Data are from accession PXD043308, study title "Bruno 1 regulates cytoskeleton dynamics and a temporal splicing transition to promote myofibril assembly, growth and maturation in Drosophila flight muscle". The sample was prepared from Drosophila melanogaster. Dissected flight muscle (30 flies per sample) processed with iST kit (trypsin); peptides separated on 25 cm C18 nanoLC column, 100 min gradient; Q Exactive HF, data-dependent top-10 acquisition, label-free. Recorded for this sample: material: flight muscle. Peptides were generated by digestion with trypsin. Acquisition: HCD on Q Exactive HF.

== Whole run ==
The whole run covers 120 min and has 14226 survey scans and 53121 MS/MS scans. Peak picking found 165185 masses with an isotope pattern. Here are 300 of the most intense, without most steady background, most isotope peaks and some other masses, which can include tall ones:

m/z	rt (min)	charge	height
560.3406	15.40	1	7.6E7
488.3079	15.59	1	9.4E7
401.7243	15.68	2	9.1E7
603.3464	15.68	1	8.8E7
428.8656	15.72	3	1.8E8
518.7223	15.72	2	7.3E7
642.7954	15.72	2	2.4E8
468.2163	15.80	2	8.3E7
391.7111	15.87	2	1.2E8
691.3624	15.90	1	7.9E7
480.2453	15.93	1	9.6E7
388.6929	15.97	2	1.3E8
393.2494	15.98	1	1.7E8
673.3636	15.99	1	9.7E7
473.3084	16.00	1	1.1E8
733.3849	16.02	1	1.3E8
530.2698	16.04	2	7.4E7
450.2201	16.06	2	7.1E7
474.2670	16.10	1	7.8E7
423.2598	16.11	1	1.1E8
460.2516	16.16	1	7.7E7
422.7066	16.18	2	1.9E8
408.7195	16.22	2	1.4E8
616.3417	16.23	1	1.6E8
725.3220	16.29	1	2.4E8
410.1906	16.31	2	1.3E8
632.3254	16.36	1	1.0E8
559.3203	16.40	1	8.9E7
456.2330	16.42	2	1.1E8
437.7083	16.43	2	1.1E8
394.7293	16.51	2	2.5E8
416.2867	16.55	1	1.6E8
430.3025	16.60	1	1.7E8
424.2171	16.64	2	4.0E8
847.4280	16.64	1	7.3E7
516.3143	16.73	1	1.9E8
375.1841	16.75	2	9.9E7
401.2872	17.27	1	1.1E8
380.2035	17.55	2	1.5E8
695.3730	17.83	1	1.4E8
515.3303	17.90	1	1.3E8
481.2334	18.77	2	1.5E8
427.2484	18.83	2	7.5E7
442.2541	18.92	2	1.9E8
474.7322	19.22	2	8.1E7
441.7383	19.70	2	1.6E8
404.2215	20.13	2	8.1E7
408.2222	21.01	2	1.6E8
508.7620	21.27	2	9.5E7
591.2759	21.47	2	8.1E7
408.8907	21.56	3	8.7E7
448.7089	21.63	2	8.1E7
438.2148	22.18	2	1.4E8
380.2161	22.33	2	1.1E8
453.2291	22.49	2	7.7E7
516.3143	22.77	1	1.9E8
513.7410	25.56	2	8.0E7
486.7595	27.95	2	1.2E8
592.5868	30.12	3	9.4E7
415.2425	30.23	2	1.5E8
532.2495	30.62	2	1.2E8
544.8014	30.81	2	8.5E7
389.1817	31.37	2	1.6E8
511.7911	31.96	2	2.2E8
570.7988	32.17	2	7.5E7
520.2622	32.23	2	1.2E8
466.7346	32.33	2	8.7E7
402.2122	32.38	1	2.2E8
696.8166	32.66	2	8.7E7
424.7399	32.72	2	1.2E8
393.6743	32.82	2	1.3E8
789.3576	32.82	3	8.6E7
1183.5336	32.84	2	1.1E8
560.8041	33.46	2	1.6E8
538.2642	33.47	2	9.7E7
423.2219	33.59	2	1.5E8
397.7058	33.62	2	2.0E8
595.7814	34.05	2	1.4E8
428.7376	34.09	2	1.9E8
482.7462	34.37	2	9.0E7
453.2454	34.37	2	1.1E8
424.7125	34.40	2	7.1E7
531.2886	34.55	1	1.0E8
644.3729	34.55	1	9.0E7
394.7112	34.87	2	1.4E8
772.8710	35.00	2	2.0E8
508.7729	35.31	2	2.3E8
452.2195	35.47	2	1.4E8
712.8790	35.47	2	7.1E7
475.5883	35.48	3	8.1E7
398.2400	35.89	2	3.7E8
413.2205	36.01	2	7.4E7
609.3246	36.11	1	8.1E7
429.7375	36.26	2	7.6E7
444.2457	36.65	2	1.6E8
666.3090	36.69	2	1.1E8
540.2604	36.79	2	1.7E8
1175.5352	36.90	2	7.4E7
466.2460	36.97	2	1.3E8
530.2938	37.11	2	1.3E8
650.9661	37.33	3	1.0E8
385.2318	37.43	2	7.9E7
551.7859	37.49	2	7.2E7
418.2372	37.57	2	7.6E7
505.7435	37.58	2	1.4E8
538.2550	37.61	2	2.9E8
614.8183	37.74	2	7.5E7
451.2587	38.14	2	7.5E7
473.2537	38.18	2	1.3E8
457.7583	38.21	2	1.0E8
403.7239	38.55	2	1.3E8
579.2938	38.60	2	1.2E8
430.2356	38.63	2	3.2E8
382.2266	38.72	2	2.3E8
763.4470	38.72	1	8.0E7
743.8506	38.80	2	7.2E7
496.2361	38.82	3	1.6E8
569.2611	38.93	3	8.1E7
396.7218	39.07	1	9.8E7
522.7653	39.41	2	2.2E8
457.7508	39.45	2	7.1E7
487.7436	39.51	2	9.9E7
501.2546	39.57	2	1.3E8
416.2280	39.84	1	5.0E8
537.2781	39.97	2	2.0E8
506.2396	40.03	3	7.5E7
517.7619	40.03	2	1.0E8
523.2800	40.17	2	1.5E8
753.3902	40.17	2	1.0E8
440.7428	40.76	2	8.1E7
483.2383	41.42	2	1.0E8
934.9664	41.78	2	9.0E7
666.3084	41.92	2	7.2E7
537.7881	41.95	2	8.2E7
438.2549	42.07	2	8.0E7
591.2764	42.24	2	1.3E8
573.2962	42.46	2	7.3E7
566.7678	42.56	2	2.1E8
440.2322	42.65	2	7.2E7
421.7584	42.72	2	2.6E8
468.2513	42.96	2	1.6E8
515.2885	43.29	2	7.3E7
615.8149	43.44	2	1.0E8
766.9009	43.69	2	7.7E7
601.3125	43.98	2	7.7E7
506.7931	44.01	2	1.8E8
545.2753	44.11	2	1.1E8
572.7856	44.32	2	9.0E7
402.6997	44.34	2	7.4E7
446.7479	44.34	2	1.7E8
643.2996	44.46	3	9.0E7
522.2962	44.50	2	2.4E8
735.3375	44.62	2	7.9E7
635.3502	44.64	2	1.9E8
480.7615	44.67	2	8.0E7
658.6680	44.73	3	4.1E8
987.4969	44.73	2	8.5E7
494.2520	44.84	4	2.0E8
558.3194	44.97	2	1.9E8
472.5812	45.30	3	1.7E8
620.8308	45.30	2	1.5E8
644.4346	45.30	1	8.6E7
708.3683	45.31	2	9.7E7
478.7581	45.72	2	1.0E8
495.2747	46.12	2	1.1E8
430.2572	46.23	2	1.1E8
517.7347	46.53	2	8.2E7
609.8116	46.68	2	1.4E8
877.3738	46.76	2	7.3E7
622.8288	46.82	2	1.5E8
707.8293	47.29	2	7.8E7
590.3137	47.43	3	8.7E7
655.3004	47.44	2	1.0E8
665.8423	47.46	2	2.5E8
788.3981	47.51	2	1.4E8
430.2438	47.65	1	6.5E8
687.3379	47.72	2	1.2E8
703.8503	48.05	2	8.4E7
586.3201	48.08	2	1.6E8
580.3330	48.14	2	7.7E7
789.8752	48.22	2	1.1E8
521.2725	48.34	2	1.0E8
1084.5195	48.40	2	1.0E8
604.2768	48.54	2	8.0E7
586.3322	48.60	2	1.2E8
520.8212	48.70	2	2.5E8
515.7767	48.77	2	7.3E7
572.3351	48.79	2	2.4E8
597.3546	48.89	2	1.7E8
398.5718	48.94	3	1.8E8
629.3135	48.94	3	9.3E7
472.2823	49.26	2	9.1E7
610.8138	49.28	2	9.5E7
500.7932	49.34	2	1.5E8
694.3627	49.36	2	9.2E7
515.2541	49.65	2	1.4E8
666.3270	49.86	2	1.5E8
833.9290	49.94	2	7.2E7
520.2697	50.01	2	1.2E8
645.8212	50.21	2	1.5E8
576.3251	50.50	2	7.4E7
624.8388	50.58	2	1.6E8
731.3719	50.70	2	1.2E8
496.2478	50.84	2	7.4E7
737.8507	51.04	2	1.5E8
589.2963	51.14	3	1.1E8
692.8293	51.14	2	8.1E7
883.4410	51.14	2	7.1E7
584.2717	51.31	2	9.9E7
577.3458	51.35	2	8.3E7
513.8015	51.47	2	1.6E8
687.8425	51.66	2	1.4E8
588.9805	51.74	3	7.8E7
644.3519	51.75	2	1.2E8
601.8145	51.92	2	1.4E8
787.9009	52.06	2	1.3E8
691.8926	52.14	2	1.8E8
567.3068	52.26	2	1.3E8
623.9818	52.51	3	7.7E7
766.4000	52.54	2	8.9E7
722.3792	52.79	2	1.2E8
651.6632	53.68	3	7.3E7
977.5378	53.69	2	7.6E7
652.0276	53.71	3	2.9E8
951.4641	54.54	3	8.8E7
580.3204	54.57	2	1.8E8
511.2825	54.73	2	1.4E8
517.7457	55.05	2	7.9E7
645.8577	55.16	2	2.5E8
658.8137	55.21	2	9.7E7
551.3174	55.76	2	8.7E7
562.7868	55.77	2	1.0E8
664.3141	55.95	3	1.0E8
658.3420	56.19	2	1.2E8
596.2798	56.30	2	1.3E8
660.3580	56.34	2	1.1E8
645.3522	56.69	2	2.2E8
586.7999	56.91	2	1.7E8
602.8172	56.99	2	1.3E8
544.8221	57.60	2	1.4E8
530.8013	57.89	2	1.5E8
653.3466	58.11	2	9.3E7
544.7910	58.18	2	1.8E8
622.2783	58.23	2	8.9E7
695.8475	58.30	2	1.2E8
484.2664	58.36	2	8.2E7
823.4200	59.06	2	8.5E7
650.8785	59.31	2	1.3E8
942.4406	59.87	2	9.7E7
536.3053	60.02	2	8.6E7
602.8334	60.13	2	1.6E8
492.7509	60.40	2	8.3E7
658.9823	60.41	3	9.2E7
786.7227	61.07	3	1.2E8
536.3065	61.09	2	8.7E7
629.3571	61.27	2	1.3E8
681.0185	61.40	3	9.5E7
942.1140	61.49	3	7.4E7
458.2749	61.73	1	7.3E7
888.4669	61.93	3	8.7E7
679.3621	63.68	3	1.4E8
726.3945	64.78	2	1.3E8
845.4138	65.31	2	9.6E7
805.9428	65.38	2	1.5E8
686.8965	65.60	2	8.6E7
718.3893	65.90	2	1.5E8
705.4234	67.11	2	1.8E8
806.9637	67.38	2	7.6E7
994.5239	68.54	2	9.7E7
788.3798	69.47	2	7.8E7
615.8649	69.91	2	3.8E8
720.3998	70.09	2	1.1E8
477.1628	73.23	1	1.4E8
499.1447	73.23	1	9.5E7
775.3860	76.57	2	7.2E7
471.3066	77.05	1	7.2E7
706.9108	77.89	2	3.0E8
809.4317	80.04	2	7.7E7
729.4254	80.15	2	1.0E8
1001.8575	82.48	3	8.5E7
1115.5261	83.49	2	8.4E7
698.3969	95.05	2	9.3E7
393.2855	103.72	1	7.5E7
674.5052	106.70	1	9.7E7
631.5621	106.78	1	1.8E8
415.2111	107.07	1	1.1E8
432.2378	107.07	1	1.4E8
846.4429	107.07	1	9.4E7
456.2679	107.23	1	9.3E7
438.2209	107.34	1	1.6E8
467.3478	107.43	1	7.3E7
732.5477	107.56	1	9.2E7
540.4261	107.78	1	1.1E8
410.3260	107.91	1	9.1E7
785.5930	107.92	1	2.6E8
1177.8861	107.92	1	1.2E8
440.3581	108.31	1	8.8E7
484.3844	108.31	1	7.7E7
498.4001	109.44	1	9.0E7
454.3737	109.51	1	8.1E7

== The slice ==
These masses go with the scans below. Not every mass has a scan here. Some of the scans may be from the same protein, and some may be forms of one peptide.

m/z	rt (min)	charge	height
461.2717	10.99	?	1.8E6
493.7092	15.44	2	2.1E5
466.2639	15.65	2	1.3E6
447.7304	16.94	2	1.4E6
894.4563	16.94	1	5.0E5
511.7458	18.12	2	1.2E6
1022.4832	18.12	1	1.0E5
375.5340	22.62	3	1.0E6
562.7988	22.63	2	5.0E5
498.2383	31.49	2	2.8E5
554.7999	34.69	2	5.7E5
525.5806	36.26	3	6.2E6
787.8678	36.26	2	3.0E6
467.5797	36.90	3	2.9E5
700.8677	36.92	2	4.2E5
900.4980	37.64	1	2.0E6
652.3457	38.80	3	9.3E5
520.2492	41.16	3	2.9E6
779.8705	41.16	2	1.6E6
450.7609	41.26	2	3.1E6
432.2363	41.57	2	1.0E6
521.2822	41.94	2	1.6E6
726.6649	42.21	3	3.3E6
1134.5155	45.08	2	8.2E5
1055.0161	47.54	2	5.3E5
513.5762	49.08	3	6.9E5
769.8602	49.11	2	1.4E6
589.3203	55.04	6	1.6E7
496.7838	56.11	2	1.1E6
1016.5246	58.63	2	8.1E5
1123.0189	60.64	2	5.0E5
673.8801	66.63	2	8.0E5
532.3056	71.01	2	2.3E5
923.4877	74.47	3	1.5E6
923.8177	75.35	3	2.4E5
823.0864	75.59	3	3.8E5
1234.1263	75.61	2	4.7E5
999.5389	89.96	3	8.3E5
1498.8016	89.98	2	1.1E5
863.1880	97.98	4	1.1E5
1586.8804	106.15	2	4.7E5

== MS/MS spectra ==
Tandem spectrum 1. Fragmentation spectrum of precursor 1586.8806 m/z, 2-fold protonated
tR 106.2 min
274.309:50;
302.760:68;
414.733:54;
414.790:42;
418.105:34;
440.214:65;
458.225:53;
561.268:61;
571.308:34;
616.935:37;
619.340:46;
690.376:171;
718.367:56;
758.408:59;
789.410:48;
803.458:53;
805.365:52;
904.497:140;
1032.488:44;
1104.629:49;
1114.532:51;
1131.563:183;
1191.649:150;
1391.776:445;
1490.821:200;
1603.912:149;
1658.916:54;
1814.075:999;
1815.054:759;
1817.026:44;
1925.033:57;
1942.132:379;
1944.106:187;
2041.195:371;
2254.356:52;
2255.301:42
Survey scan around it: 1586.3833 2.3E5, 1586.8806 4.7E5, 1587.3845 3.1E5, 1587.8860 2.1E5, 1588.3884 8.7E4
What it could be:
1. GAITDIFAENVVQPLLVSISSITLATETIR picked at isotope +1 (confident, 99%)
Source protein: T-complex protein 1 subunit delta (CCT4, Q9VK69)
Explained peaks: y17 (1814.075); y13 (1391.776); y18 (1942.132); y19 (2041.195); y14 (1490.821); b11 (1131.563); y6 (690.376); y11 (1191.649); y15 (1603.912); y8 (904.497); b5-H2O (440.214); b7 (718.367); b5 (458.225); y7 (803.458); b11-NH3 (1114.532); y10 (1104.629); b8 (789.410); y5 (619.340); b10 (1032.488); b6 (571.308)

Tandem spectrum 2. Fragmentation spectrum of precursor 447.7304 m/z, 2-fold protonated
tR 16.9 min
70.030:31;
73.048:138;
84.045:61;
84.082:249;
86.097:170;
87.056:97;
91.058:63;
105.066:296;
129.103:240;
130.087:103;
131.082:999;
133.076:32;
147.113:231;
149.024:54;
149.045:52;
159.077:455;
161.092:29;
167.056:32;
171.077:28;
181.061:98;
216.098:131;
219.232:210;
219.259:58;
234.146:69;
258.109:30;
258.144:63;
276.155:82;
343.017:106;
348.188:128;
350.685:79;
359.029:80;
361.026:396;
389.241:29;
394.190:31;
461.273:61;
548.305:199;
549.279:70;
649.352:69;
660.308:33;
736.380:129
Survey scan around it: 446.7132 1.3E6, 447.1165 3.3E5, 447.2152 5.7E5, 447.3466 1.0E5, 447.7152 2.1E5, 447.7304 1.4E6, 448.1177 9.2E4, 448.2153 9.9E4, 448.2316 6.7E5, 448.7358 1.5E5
What it could be:
1. SASTSLNSK (confident, 99%)
Source protein: T-complex protein 1 subunit delta (CCT4, Q9VK69)
Explained peaks: a2 (131.082); b2 (159.077); Imm-K-NH3 (84.082); y1-H2O (129.103); y1 (147.113); y5 (548.305); Imm-L/I (86.097); y7 (736.380); y3 (348.188); y1-NH3 (130.087); Imm-N (87.056); y6 (649.352); y2 (234.146); y4 (461.273)

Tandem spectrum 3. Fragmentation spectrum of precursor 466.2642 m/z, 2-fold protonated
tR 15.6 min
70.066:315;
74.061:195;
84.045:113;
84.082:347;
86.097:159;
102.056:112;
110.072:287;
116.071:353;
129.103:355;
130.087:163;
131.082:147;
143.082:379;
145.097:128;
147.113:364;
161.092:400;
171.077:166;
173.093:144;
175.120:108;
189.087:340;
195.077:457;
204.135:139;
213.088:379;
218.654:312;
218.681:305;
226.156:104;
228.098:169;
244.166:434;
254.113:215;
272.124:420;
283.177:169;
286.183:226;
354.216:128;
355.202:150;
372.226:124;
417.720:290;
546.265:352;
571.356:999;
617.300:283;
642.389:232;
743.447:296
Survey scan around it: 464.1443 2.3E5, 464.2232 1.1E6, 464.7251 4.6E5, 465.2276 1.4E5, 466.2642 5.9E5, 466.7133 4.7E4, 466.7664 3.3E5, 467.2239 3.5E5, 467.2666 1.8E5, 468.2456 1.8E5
What it could be:
1. STTAPK[+57.0215]AAK (likely, 70%)
Source protein: Large ribosomal subunit protein eL33 (RpL35A, Q9VNB9), if the peptide is right
Explained peaks: y5 (571.356); b3-H2O (272.124); a2 (161.092); y1 (147.113); y1-H2O (129.103); Imm-K-NH3 (84.082); b2 (189.087); Imm-P (70.066); y7 (743.447); y6 (642.389); y5 2+ (286.183); Imm-T (74.061); b2-H2O (171.077); y1-NH3 (130.087); internal-APK[+57.0215] (354.216); y7 2+ (372.226)

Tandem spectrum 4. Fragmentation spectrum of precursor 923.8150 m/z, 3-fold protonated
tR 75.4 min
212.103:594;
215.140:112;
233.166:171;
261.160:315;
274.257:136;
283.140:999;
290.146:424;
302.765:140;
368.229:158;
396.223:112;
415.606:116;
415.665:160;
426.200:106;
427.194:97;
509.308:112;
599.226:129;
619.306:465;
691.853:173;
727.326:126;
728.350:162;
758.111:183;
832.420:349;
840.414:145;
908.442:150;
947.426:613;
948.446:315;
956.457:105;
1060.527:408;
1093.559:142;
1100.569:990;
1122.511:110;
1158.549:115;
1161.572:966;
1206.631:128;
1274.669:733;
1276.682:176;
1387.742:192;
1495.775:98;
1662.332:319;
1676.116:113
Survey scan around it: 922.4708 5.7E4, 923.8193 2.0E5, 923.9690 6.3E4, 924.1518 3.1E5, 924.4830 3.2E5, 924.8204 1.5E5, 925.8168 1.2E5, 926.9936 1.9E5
What it could be:
1. FILKPDDN[+0.9840]GVPNAILTLDNVTLDDR (likely, 80%)
Source protein: Basigin, isoform G (Bsg, Q7KTJ7), if the peptide is right
Explained peaks: internal-PNA (283.140); b10 (1100.569); y10 (1161.572); y11 (1274.669); internal-PN (212.103); y5 (619.306); y2 (290.146); y9 (1060.527); y7 (832.420); b2 (261.160); y12 (1387.742); b13 2+ (691.853); a2 (233.166); internal-LT (215.140); internal-PNAIL (509.308); internal-PNAI (396.223); b14 (1495.775)

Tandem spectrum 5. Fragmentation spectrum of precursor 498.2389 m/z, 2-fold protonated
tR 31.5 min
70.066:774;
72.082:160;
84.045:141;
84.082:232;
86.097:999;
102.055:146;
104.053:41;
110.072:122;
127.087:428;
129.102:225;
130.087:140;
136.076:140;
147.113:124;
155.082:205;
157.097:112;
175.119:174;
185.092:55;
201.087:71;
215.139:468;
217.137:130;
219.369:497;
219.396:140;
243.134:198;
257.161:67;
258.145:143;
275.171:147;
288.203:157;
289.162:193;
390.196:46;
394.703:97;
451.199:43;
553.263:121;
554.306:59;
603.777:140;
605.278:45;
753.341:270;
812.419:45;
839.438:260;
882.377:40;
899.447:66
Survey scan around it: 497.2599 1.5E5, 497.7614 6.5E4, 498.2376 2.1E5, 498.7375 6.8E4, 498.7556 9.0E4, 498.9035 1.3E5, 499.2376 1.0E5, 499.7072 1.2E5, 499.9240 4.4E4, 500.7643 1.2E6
What it could be:
1. LEAEYDQK (confident, 99%)
Source protein: Regulator of nonsense transcripts 1 homolog (Upf1, Q9VYS3)
Explained peaks: Imm-L/I (86.097); a2 (215.139); y6 (753.341); Imm-K-NH3 (84.082); y1-H2O (129.102); b2 (243.134); y2 (275.171); Imm-E (102.055); y2-NH3 (258.145); Imm-E-H2O (84.045); y1-NH3 (130.087); Imm-Y (136.076); y1 (147.113); y4 (553.263); y2-H2O (257.161); y3 (390.196); y7 (882.377)

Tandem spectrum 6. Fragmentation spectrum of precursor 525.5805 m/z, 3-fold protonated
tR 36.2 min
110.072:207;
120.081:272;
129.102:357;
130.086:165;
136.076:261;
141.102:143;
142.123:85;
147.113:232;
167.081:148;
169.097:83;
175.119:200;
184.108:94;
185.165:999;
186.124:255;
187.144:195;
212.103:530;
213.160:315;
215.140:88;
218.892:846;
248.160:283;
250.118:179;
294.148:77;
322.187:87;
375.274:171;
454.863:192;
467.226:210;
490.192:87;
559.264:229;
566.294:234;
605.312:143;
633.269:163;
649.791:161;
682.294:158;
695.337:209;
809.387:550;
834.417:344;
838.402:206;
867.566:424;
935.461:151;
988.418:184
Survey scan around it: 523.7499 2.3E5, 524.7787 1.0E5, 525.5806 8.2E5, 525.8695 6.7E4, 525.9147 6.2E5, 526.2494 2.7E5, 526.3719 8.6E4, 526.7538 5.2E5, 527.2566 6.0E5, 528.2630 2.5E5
What it could be:
1. LVPNYDNAEHQM[+15.9949]K (confident, 99%)
Source protein: Basigin, isoform G (Bsg, Q7KTJ7)
Explained peaks: a2 (185.165); y7-CH4SO (809.387); y1-H2O (129.102); b2 (213.160); Imm-Y (136.076); y1 (147.113); y4 (559.264); Imm-H (110.072); y11 3+ (454.863); y8 (988.418); y1-NH3 (130.086); y10 2+ (633.269); internal-PNYD (490.192); y2 (294.148)

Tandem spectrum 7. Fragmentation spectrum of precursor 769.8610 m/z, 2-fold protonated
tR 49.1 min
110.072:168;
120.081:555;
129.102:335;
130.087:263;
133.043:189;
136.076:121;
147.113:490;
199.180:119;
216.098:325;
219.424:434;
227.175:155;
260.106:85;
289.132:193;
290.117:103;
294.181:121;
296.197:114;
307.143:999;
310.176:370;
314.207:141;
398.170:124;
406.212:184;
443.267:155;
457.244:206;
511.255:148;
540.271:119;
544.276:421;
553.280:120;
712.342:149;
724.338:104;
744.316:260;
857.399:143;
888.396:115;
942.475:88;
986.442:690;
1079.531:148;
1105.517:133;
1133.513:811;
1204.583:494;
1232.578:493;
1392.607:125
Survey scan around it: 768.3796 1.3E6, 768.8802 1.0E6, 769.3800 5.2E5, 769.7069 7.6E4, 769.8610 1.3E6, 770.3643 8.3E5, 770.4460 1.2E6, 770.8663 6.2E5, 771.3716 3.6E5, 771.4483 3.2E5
What it could be:
1. DVEREDIEFVC[+57.0215]K (confident, 99%)
Source protein: T-complex protein 1 subunit delta (CCT4, Q9VK69)
Explained peaks: y2 (307.143); b9 (1133.513); b8 (986.442); Imm-F (120.081); a10 (1204.583); b10 (1232.578); y1 (147.113); y1-H2O (129.102); y1-NH3 (130.087); b6 (744.316); y2-H2O (289.132); Imm-C(cam) (133.043); y3 (406.212); y11 2+ (712.342); b7 (857.399); a9 (1105.517); b11 (1392.607); y4 (553.280); y2-NH3 (290.117); internal-VC[+57.0215] (260.106)

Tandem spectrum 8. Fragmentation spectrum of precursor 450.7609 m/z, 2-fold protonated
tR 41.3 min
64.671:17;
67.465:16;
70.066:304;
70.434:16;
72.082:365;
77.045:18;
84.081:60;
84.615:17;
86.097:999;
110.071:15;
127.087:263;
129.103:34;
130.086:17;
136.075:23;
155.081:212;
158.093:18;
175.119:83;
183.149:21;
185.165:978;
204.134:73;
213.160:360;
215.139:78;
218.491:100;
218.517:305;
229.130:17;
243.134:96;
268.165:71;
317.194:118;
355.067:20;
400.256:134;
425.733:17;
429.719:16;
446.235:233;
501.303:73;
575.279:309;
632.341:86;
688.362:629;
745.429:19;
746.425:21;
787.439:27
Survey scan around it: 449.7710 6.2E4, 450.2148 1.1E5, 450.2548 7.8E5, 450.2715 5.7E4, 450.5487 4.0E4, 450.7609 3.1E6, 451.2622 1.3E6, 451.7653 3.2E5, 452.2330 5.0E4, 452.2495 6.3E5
What it could be:
1. LVLEEAAR (confident, 99%)
Source protein: T-complex protein 1 subunit delta (CCT4, Q9VK69)
Explained peaks: Imm-L/I (86.097); a2 (185.165); y6 (688.362); Imm-V (72.082); b2 (213.160); y5 (575.279); y4 (446.235); y3 (317.194); internal-LE (243.134); y1 (175.119); internal-LE-CO (215.139); y7 (787.439); y1-NH3 (158.093); y2-NH3 (229.130)
Looks chimeric with: GPLMTPVGK/2 at m/z 450.25, with b2 (155.081); y2 (204.134); b3 (268.165); y4 (400.256); y5 (501.303); y6 (632.341); y7 (745.429)

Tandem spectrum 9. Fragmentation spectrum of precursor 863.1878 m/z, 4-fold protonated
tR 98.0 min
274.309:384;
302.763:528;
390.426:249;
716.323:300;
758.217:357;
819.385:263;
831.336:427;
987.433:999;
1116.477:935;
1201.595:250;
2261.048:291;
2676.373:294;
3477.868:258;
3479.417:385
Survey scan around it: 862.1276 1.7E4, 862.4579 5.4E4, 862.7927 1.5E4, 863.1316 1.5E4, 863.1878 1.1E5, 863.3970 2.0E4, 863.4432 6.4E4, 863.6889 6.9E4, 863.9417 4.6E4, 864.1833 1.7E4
What it could be:
1. AQIVGGGAPEIEMALQLAALAQTVEGVDAYC[+57.0215]FR picked at isotope +1 (possible, 55%)
Source protein: T-complex protein 1 subunit delta (CCT4, Q9VK69), if the peptide is right
Explained peaks: y8 (987.433); y9 (1116.477); y6 (831.336); y5 (716.323)

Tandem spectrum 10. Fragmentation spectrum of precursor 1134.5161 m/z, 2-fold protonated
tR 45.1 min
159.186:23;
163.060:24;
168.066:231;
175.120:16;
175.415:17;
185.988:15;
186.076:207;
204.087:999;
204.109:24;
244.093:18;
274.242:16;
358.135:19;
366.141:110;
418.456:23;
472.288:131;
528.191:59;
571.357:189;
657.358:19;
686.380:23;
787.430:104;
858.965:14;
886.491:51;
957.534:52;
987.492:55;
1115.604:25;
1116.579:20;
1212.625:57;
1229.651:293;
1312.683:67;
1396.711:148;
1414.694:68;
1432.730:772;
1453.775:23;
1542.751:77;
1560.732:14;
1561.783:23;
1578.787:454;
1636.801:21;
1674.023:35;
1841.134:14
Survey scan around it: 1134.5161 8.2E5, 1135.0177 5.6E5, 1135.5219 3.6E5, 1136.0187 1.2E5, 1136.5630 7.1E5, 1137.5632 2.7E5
What it could be:
1. N[+1038.3751]GTAVTDVPSLR (probable, 90%)
Source protein: Basigin, isoform G (Bsg, Q7KTJ7)
Explained peaks: oxonium HexNAc (204.087); Y1 (1432.730); Y1+Fuc (1578.787); Y0 (1229.651); oxonium HexNAc-2H2O (168.066); oxonium HexNAc-H2O (186.076); y5 (571.357); y4 (472.288); oxonium HexHexNAc (366.141); y7 (787.430); oxonium Hex2HexNAc (528.191); y9 (957.534); y8 (886.491); y11 (1115.604); y6 (686.380); y1 (175.120)

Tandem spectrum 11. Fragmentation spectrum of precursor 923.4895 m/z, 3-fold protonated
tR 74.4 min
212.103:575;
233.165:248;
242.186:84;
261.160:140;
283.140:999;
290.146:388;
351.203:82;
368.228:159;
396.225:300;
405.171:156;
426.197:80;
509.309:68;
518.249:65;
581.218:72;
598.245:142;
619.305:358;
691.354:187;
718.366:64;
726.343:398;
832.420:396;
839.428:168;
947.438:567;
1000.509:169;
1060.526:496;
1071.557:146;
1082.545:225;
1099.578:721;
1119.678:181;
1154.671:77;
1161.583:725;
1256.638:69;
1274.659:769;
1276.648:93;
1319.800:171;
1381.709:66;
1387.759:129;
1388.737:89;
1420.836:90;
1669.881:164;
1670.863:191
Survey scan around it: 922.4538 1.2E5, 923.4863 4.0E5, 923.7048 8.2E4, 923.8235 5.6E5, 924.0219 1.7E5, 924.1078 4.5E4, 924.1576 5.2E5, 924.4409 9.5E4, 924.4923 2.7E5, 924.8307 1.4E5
What it could be:
1. FILKPDDNGVPNAILTLDNVTLDDR (confident, 99%)
Source protein: Basigin, isoform G (Bsg, Q7KTJ7)
Explained peaks: internal-PNA (283.140); y11 (1274.659); y10 (1161.583); b10 (1099.578); internal-PN (212.103); y8 (947.438); y9 (1060.526); y7 (832.420); y2 (290.146); y5 (619.305); internal-PNAI (396.225); a2 (233.165); b10-NH3 (1082.545); b13 2+ (691.354); b9 (1000.509); y15 (1669.881); y3 (405.171); internal-PDDNGV (598.245); b2 (261.160); y12 (1387.759); internal-LK (242.186); y11-H2O (1256.638); internal-PNAIL (509.309); b13 (1381.709); y4 (518.249); y6 (718.366)

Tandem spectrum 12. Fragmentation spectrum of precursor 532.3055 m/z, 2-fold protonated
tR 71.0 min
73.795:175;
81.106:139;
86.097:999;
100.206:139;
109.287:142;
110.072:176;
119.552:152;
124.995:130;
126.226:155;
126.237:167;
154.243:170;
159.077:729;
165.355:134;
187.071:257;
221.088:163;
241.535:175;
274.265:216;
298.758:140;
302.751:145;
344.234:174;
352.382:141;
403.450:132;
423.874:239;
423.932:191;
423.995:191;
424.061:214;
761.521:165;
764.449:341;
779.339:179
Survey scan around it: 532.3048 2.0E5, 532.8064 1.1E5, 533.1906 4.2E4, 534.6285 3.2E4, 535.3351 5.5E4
What it could be:
1. DALLDYLIK (probable, 90%)
Source protein: Innexin inx1 (ogre, P27716)
Explained peaks: Imm-L/I (86.097); a2 (159.077); y6 (764.449); b2 (187.071)

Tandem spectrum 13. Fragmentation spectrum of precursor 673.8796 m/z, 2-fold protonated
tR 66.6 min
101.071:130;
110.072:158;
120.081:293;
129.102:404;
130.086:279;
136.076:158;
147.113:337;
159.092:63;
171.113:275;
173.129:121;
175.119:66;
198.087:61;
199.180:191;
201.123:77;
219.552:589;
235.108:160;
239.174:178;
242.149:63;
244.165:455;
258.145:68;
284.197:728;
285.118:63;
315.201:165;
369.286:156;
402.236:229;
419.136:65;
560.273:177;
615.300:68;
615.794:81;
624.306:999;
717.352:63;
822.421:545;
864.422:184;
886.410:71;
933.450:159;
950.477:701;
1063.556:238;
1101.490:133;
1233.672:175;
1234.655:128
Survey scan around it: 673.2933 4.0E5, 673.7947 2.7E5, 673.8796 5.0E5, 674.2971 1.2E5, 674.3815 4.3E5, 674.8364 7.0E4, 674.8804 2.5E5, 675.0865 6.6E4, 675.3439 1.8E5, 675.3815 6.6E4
What it could be:
1. IGLIQFC[+57.0215]ISAPK (confident, 99%)
Source protein: T-complex protein 1 subunit delta (CCT4, Q9VK69)
Explained peaks: b3 (284.197); y8 (950.477); y7 (822.421); y2 (244.165); y1-H2O (129.102); y1 (147.113); Imm-F (120.081); y1-NH3 (130.086); b2 (171.113); y9 (1063.556); y4 (402.236); y11 (1233.672); y3 (315.201); y8-NH3 (933.450); Imm-Q (101.071); internal-IS-CO (173.129); internal-IS (201.123); internal-IQ (242.149)

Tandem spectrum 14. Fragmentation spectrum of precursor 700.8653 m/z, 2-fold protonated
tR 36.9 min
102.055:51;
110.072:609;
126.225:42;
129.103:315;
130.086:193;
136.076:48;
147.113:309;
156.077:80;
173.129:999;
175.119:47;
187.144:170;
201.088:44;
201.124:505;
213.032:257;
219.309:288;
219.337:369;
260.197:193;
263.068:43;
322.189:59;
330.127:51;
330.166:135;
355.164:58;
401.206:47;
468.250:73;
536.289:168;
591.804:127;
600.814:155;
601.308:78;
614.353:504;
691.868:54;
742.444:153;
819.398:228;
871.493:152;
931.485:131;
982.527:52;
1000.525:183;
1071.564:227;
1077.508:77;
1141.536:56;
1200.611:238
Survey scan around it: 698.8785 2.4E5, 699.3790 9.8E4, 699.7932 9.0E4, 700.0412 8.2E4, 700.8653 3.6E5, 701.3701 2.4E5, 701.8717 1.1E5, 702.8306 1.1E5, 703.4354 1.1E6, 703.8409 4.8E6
What it could be:
1. SLEAEEKPQEIK (confident, 99%)
Source protein: 20-hydroxyecdysone protein (ImpE2, P29681)
Explained peaks: a2 (173.129); b2 (201.124); y5 (614.353); y1-H2O (129.103); y1 (147.113); y10 (1200.611); y9 (1071.564); y2 (260.197); y1-NH3 (130.086); y8 (1000.525); y9 2+ (536.289); y10 2+ (600.814); y6 (742.444); y7 (871.493); b3 (330.166); y10-H2O 2+ (591.804); internal-PQE (355.164); b10 (1141.536); p-H2O 2+ (691.868); y8-H2O (982.527); Imm-E (102.055); internal-EAE (330.127); b4 (401.206); internal-EA (201.088)

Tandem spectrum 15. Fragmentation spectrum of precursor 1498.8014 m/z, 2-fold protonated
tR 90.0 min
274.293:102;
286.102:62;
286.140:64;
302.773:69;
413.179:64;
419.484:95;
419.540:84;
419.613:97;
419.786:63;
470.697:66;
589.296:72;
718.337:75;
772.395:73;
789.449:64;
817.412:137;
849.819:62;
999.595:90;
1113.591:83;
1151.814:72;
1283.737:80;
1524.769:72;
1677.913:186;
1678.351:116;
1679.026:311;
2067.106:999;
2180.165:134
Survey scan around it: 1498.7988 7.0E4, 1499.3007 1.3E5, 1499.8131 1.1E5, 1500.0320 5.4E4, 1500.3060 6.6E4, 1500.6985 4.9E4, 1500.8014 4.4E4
What it could be:
1. AFADALEVIPSTLAENAGLNPIATVTELR (probable, 90%)
Source protein: T-complex protein 1 subunit delta (CCT4, Q9VK69)
Explained peaks: y20 (2067.106); b8 (817.412); y21 (2180.165); y9 (999.595); y12 (1283.737); b7 (718.337); b6 (589.296); y7 (789.449); internal-PST (286.140)

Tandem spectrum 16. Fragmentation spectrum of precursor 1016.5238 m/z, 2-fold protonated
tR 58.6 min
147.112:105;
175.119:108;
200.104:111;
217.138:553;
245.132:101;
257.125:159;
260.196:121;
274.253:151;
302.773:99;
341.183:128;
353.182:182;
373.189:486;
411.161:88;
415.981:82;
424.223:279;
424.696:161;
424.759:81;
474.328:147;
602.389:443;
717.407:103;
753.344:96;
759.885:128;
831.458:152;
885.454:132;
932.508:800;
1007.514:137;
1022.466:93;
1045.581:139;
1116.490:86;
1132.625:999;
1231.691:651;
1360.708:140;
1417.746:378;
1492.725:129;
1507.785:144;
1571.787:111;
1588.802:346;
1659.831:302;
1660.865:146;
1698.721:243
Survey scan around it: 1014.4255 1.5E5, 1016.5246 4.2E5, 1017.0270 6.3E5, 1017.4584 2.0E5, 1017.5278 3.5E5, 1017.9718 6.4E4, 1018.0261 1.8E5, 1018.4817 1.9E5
What it could be:
1. MIQAGNGEVSITNDGATILK (confident, 99%)
Source protein: T-complex protein 1 subunit delta (CCT4, Q9VK69)
Explained peaks: y11 (1132.625); y9 (932.508); y12 (1231.691); a2 (217.138); b3 (373.189); y6 (602.389); y14 (1417.746); y16 (1588.802); y17 (1659.831); internal-QAG (257.125); y8 (831.458); y4 (474.328); y13 (1360.708); y10 (1045.581); p-H2O 2+ (1007.514); y18-H2O 2+ (885.454); y2 (260.196); internal-QA (200.104); y16-NH3 (1571.787); y1 (147.112); y7 (717.407); b2 (245.132)

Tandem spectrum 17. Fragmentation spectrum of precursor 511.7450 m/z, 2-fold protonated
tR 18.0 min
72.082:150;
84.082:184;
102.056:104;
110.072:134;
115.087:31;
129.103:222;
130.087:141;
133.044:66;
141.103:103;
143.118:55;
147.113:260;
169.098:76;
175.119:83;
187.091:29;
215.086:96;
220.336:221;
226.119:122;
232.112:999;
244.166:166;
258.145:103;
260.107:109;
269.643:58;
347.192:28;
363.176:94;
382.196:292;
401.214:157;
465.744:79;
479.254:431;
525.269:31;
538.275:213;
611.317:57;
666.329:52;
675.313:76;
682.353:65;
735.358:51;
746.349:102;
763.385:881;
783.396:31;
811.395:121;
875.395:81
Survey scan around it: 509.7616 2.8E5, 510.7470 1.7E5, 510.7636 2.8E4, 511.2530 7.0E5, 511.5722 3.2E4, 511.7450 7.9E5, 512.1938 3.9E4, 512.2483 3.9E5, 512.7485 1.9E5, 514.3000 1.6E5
What it could be:
1. C[+57.0215]VPQHPER (confident, 99%)
Source protein: Large ribosomal subunit protein eL33 (RpL35A, Q9VNB9)
Explained peaks: a2 (232.112); y6 (763.385); y6 2+ (382.196); y4 (538.275); y3 (401.214); Imm-V (72.082); Imm-H (110.072); internal-PQ (226.119); b2 (260.107); Imm-E (102.056); internal-PQH (363.176); y1 (175.119); a1 (133.044); y4 2+ (269.643); y5 (666.329)

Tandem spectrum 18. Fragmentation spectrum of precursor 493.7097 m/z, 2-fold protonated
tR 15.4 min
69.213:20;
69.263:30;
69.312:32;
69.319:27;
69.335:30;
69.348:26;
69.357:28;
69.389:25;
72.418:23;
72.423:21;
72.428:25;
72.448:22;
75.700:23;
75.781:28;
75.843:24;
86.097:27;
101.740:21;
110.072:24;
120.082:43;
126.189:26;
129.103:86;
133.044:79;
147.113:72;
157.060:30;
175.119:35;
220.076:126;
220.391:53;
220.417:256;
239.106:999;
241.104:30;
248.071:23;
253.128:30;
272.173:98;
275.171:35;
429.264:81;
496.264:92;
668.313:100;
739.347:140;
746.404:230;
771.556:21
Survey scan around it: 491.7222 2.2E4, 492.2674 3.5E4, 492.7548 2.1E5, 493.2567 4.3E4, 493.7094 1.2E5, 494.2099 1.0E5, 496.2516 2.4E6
What it could be:
1. C[+57.0215]SAGDSHPR (confident, 99%)
Source protein: Regulator of nonsense transcripts 1 homolog (Upf1, Q9VYS3)
Explained peaks: y7 (739.347); a2 (220.076); y6 (668.313); y2 (272.173); y4 (496.264); a1 (133.044); y1 (175.119); Imm-H (110.072); b2 (248.071)

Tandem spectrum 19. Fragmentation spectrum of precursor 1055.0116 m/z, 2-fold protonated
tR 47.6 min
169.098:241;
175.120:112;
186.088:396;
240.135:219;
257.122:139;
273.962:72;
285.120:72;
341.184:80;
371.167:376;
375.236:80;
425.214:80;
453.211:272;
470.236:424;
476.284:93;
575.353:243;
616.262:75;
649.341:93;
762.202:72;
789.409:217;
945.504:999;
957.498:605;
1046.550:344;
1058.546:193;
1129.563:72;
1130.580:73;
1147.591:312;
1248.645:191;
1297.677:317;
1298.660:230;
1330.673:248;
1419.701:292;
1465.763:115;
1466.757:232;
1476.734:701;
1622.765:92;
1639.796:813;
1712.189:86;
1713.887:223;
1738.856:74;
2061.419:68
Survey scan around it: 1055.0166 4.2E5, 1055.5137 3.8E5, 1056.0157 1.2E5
What it could be:
1. NAANVYGGNTTTPASDVTTVR (confident, 99%)
Source protein: Basigin, isoform G (Bsg, Q7KTJ7)
Explained peaks: y9 (945.504); y16 (1639.796); y15 (1476.734); b5 (470.236); b2 (186.088); b4 (371.167); y10 (1046.550); y11 (1147.591); y14 (1419.701); b5-NH3 (453.211); y5 (575.353); internal-PA (169.098); y12 (1248.645); b3 (257.122); y1 (175.120); y4 (476.284); y16-NH3 (1622.765); y3 (375.236); y17 (1738.856); y11-NH3 (1130.580)

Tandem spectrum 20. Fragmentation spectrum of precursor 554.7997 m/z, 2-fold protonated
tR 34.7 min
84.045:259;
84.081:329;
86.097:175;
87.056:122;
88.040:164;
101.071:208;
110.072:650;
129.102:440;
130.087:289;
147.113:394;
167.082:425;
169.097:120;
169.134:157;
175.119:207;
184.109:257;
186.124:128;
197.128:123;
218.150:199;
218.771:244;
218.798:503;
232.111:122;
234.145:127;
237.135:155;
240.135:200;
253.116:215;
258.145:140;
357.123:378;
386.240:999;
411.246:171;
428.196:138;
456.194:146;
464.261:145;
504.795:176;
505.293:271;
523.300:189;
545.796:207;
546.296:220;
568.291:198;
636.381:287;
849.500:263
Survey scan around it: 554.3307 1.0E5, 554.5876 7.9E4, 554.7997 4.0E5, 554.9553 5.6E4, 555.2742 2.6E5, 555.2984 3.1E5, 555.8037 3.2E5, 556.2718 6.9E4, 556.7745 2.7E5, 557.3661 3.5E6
What it could be:
1. QMNVLHPAAK (confident, 99%)
Source protein: T-complex protein 1 subunit delta (CCT4, Q9VK69)
Explained peaks: y4 (386.240); Imm-H (110.072); y1-H2O (129.102); y1 (147.113); b3-NH3 (357.123); Imm-K-NH3 (84.081); y1-NH3 (130.087); y6 (636.381); y8 (849.500); Imm-Q-NH3 (84.045); p-H2O 2+ iso1 (546.296); a1 (101.071); p-H2O 2+ (545.796); internal-PAA (240.135); y2 (218.150); b5-H2O (568.291); y5 (523.300); Imm-L/I (86.097); b4-NH3 (456.194); internal-NVLH (464.261); a2 (232.111); Imm-N (87.056); internal-PA (169.097)

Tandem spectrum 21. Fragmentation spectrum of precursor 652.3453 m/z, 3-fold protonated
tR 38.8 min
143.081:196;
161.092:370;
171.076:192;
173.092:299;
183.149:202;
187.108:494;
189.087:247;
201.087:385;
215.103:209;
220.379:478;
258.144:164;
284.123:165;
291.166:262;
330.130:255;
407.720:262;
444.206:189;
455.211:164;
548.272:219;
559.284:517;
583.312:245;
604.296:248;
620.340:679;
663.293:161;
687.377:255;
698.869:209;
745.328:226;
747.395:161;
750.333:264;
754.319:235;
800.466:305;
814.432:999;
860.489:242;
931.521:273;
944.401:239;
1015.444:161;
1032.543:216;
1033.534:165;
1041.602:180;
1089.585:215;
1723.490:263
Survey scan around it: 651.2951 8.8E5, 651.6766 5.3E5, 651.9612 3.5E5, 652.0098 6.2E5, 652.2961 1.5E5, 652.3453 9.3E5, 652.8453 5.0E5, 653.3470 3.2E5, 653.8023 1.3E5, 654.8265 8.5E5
What it could be:
1. AEEVKPEEVKPIAQEEK picked at isotope +2 (probable, 90%)
Source protein: 20-hydroxyecdysone protein (ImpE2, P29681)
Explained peaks: y7 (814.432); b2 (201.087); a2 (173.092); y7 2+ (407.720); b3 (330.130); y5 (604.296); internal-PEEVK (583.312); y12 2+ (698.869); y9 (1041.602); internal-PEEV (455.211); y2-H2O (258.144)

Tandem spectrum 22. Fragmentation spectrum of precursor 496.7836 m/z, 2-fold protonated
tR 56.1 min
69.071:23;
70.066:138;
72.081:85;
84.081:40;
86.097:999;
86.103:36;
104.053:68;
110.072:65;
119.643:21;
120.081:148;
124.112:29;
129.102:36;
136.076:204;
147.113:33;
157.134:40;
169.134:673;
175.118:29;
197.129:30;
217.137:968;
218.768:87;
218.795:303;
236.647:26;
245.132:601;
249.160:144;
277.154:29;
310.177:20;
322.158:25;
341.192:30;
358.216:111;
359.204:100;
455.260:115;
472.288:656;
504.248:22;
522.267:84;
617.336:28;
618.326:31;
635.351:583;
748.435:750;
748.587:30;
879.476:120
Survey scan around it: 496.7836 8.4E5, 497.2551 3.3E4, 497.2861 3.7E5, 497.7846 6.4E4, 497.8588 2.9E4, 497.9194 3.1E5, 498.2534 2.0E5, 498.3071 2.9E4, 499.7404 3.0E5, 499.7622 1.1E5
What it could be:
1. IMLYPSRI (confident, 99%)
Source protein: Large ribosomal subunit protein eL33 (RpL35A, Q9VNB9)
Explained peaks: Imm-L/I (86.097); a2 (217.137); y6 (748.435); y4 (472.288); b2 (245.132); y5 (635.351); Imm-Y (136.076); internal-LY-CO (249.160); Imm-P (70.066); y7 (879.476); y4-NH3 (455.260); b3 (358.216); Imm-M (104.053); b5 (618.326); internal-PSR (341.192); internal-LY (277.154); y5-H2O (617.336); y4 2+ (236.647)

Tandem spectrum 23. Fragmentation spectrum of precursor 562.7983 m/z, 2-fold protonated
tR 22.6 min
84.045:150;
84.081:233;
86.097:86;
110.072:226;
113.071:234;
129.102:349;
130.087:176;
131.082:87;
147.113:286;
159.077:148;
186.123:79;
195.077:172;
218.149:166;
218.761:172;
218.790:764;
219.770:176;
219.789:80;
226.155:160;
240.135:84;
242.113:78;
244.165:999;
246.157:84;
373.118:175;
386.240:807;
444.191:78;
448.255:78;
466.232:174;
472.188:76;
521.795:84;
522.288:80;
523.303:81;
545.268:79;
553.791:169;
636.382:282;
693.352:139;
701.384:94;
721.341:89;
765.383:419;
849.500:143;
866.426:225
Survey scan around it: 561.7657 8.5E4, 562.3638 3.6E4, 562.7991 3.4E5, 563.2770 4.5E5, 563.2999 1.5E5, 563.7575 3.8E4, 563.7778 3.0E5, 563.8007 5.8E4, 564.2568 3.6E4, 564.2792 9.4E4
Compared with scan 20, this peptide measures about 16.00 Da heavier. The peaks in common include that scan's y1, y2, y4, y5, y6 and y8.
What it could be:
1. QM[+15.9949]NVLHPAAK (confident, 99%)
Source protein: T-complex protein 1 subunit delta (CCT4, Q9VK69)
Explained peaks: y4 (386.240); y1-H2O (129.102); y1 (147.113); y6 (636.382); Imm-K-NH3 (84.081); Imm-H (110.072); y1-NH3 (130.087); b3-NH3 (373.118); p-H2O 2+ (553.791); y2 (218.149); Imm-Q-NH3 (84.045); y8 (849.500); b6-H2O (721.341); Imm-L/I (86.097); internal-PAA (240.135); y5 (523.303); b4-NH3 (472.188)

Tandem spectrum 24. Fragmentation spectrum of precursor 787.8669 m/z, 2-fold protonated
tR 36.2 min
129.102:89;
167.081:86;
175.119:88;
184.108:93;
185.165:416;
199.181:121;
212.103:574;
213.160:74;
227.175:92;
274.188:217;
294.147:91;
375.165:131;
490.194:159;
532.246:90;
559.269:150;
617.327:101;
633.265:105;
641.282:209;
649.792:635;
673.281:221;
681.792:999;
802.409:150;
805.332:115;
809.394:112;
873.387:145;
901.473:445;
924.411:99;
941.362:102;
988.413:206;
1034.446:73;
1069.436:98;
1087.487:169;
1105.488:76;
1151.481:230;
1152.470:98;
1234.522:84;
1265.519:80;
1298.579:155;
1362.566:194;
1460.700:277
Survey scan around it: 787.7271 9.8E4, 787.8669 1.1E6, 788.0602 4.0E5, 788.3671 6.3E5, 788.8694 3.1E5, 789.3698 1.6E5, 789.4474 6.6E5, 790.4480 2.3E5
Same neutral mass as scan 6, at another charge and at about the same time. Recurring here: that scan's b2, y2, y4, y8 and y10 2+.
What it could be:
1. LVPNYDNAEHQM[+15.9949]K (confident, 99%)
Source protein: Basigin, isoform G (Bsg, Q7KTJ7)
Explained peaks: y11 2+ (681.792); y11-CH4SO 2+ (649.792); a2 (185.165); y9 (1151.481); y11-NH3 2+ (673.281); y8 (988.413); y11 (1362.566); internal-PNYD (490.194); y11-CH4SO (1298.579); y4 (559.269); y7 (873.387); internal-PNY (375.165); y7-CH4SO (809.394); y10 2+ (633.265); y8-CH4SO (924.411); y2 (294.147); y1-H2O (129.102); y10 (1265.519); b2 (213.160)

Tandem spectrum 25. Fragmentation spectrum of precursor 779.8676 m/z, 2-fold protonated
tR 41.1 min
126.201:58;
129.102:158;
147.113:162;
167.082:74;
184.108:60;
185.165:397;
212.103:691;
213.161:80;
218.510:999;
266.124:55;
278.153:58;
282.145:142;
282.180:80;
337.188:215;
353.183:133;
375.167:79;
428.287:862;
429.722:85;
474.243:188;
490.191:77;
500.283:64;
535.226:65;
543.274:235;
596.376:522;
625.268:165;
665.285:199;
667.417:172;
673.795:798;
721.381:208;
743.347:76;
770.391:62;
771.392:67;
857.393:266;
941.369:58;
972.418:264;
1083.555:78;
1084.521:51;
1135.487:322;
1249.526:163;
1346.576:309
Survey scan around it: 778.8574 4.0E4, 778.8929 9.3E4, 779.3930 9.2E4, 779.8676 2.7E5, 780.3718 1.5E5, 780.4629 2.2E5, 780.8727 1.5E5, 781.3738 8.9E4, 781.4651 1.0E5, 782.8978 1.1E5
Compared with scan 24, the neutral mass is about 16.00 Da lighter. Shared peaks include that scan's b2. Moved by the same mass: scan 24's y2 to 278.153, y4 to 543.274, y7 to 857.393, y8 to 972.418, y9 to 1135.487.
What it could be:
1. LVPNYDNAEHQMK (confident, 99%)
Source protein: Basigin, isoform G (Bsg, Q7KTJ7)
Explained peaks: y11 2+ (673.795); a2 (185.165); y9 (1135.487); y11 (1346.576); y7 (857.393); y8 (972.418); y4 (543.274); y11-NH3 2+ (665.285); y10 2+ (625.268); y10 (1249.526); y1 (147.113); y1-H2O (129.102); b2 (213.161); internal-PNY (375.167); internal-PNYD (490.191); y6 (743.347); y2 (278.153)

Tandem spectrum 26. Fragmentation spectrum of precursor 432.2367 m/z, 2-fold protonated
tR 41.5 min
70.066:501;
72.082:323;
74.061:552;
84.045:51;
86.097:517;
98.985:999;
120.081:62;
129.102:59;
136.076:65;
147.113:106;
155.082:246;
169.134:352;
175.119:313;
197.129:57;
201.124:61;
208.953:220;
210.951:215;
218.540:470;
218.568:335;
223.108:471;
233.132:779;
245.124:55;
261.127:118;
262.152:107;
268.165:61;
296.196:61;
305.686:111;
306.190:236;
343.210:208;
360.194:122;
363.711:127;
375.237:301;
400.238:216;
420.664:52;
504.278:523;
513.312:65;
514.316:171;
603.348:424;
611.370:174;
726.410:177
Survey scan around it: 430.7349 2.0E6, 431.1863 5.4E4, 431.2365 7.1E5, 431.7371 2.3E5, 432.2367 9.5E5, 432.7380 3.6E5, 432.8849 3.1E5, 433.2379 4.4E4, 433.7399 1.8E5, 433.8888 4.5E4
What it could be:
1. M[+15.9949]LVELSR (confident, 99%)
Source protein: T-complex protein 1 subunit delta (CCT4, Q9VK69)
Explained peaks: a2 (233.132); y4 (504.278); Imm-L/I (86.097); y5 (603.348); Imm-V (72.082); y1 (175.119); y3 (375.237); p-CH4SO 2+ (400.238); b3 (360.194); b2 (261.127); y2 (262.152); b3-CH4SO (296.196); b2-CH4SO (197.129); y2-NH3 (245.124); Imm-E-H2O (84.045)

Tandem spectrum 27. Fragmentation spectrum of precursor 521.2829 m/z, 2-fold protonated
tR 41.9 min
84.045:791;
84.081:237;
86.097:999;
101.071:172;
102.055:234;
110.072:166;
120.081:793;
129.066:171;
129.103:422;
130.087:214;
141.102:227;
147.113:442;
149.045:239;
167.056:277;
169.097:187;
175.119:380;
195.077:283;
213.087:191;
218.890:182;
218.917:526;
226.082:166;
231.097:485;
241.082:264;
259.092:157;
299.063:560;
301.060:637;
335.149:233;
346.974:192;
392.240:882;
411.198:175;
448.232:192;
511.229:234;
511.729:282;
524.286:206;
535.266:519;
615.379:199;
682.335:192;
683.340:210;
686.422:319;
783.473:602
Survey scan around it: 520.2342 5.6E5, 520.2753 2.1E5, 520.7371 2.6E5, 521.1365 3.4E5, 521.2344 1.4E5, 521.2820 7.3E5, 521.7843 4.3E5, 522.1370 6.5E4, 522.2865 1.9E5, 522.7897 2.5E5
What it could be:
1. EEPAQNILK (confident, 99%)
Source protein: 20-hydroxyecdysone protein (ImpE2, P29681)
Explained peaks: Imm-L/I (86.097); y7 2+ (392.240); Imm-E-H2O (84.045); y7 (783.473); a2 (231.097); y1 (147.113); y1-H2O (129.103); y6 (686.422); b2-H2O (241.082); Imm-K-NH3 (84.081); a1 (102.055); y1-NH3 (130.087); internal-PAQNI (524.286); y5 (615.379); internal-PAQN (411.198); Imm-Q (101.071); b2 (259.092)

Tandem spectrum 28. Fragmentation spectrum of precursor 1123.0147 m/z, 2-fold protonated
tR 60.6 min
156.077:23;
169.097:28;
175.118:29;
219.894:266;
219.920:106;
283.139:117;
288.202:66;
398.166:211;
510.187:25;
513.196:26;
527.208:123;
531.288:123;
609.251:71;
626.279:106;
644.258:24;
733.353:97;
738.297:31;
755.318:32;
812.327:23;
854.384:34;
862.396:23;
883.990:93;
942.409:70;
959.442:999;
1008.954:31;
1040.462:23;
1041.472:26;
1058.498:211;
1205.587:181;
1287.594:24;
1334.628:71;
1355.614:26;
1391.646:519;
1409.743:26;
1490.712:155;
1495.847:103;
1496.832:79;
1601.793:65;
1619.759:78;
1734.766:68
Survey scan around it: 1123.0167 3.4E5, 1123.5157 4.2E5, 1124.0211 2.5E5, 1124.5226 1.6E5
What it could be:
1. IDPANDEVGEFVPESDNELR (confident, 99%)
Source protein: 20-hydroxyecdysone protein (ImpE2, P29681)
Explained peaks: y8 (959.442); y12 (1391.646); internal-DPAN (398.166); y9 (1058.498); y10 (1205.587); y13 (1490.712); y4 (531.288); internal-PANDE (527.208); internal-PAN (283.139); b6 (626.279); y6 (733.353); y14 (1619.759); b6-NH3 (609.251); y11 (1334.628); y8-NH3 (942.409); y15 (1734.766); y2 (288.202); b8 (854.384); b7 (755.318); y18 2+ (1008.954); b7-NH3 (738.297); y1 (175.118); internal-PA (169.097); y9-NH3 (1041.472); y7 (862.396); b10 (1040.462)

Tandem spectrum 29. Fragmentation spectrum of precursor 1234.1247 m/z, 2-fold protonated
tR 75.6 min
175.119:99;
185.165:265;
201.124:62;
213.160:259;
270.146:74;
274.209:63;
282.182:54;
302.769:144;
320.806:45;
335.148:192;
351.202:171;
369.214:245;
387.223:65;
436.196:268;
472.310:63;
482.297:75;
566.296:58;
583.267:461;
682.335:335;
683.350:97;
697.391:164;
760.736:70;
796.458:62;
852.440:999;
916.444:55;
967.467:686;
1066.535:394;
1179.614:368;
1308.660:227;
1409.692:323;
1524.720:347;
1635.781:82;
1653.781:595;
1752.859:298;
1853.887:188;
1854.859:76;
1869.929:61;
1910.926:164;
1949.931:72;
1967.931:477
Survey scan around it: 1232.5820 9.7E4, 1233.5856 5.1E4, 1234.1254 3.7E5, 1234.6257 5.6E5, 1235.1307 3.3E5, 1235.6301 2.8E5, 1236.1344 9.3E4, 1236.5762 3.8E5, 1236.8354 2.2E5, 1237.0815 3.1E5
What it could be:
1. VISSLGGTVEDTELVDGLVFTC[+57.0215]R (confident, 99%)
Source protein: T-complex protein 1 subunit delta (CCT4, Q9VK69)
Explained peaks: y7 (852.440); y8 (967.467); y14 (1653.781); y18 (1967.931); y4 (583.267); y9 (1066.535); y10 (1179.614); y13 (1524.720); y5 (682.335); y12 (1409.692); y15 (1752.859); y3 (436.196); a2 (185.165); b2 (213.160); b4-H2O (369.214); y11 (1308.660); y2 (335.148); y16 (1853.887); y17 (1910.926); b8-H2O (697.391); y1 (175.119); y14-H2O (1635.781); b5-H2O (482.297); y18-H2O (1949.931); b4 (387.223); internal-IS (201.124); b9-H2O (796.458); b3-H2O (282.182)

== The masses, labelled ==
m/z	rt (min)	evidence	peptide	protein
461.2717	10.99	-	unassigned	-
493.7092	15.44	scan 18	C[+57.0215]SAGDSHPR	Upf1
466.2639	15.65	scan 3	STTAPK[+57.0215]AAK (uncertain)	RpL35A, if the peptide is right
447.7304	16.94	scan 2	SASTSLNSK	CCT4
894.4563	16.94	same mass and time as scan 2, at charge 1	SASTSLNSK	CCT4
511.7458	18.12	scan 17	C[+57.0215]VPQHPER	RpL35A
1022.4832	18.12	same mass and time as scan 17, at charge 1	C[+57.0215]VPQHPER	RpL35A
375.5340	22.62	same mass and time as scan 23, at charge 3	QM[+15.9949]NVLHPAAK	CCT4
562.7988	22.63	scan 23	QM[+15.9949]NVLHPAAK	CCT4
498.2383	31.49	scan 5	LEAEYDQK	Upf1
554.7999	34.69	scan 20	QMNVLHPAAK	CCT4
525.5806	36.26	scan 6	LVPNYDNAEHQM[+15.9949]K	Bsg
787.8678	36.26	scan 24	LVPNYDNAEHQM[+15.9949]K	Bsg
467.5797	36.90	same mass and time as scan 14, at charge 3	SLEAEEKPQEIK	ImpE2
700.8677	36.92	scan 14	SLEAEEKPQEIK	ImpE2
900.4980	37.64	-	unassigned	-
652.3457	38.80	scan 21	AEEVKPEEVKPIAQEEK picked at isotope +2	ImpE2
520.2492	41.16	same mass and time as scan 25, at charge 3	LVPNYDNAEHQMK	Bsg
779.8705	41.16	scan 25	LVPNYDNAEHQMK	Bsg
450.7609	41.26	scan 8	LVLEEAAR	CCT4
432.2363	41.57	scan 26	M[+15.9949]LVELSR	CCT4
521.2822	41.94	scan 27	EEPAQNILK	ImpE2
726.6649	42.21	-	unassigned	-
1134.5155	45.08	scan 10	N[+1038.3751]GTAVTDVPSLR	Bsg
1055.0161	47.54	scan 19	NAANVYGGNTTTPASDVTTVR	Bsg
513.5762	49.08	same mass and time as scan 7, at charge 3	DVEREDIEFVC[+57.0215]K	CCT4
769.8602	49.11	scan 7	DVEREDIEFVC[+57.0215]K	CCT4
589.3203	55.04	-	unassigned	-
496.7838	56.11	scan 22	IMLYPSRI	RpL35A
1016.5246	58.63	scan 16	MIQAGNGEVSITNDGATILK	CCT4
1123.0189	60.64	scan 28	IDPANDEVGEFVPESDNELR	ImpE2
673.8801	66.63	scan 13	IGLIQFC[+57.0215]ISAPK	CCT4
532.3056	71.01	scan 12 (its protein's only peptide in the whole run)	DALLDYLIK	ogre (rests on one peptide)
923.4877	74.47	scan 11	FILKPDDNGVPNAILTLDNVTLDDR	Bsg
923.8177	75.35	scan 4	FILKPDDN[+0.9840]GVPNAILTLDNVTLDDR (uncertain)	Bsg, if the peptide is right
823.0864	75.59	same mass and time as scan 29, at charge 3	VISSLGGTVEDTELVDGLVFTC[+57.0215]R	CCT4
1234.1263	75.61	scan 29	VISSLGGTVEDTELVDGLVFTC[+57.0215]R	CCT4
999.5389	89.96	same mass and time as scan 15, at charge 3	AFADALEVIPSTLAENAGLNPIATVTELR	CCT4
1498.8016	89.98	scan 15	AFADALEVIPSTLAENAGLNPIATVTELR	CCT4
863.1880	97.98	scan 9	AQIVGGGAPEIEMALQLAALAQTVEGVDAYC[+57.0215]FR picked at isotope +1 (uncertain)	CCT4, if the peptide is right
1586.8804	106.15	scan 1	GAITDIFAENVVQPLLVSISSITLATETIR picked at isotope +1	CCT4

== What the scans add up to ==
- Scans 1, 2, 7, 8, 13, 15, 16, 20, 23, 26 and 29: 10 peptides of T-complex protein 1 subunit delta (CCT4, Q9VK69). These scans cover residues 53-89, 159-167, 203-225, 240-251, 321-332, 389-396, 446-474 and 491-520 of its 533 residues. Scan 9 may belong here too.
- Scans 5 and 18: 2 peptides of Regulator of nonsense transcripts 1 homolog (Upf1, Q9VYS3). These scans cover residues 59-67 and 289-296 of its 1180 residues.
- Scans 6, 10, 11, 19, 24 and 25: 4 peptides of Basigin, isoform G (Bsg, Q7KTJ7). These scans cover residues 402-414, 442-453, 540-564 and 573-593 of its 648 residues. Scan 4 may belong here too.
- Scans 14, 21, 27 and 28: 4 peptides of 20-hydroxyecdysone protein (ImpE2, P29681). These scans cover residues 51-67, 130-141, 158-166 and 401-420 of its 466 residues.
- Scans 17 and 22: 2 peptides of Large ribosomal subunit protein eL33 (RpL35A, Q9VNB9). These scans cover residues 103-110 and 150-157 of its 157 residues. Scan 3 may belong here too.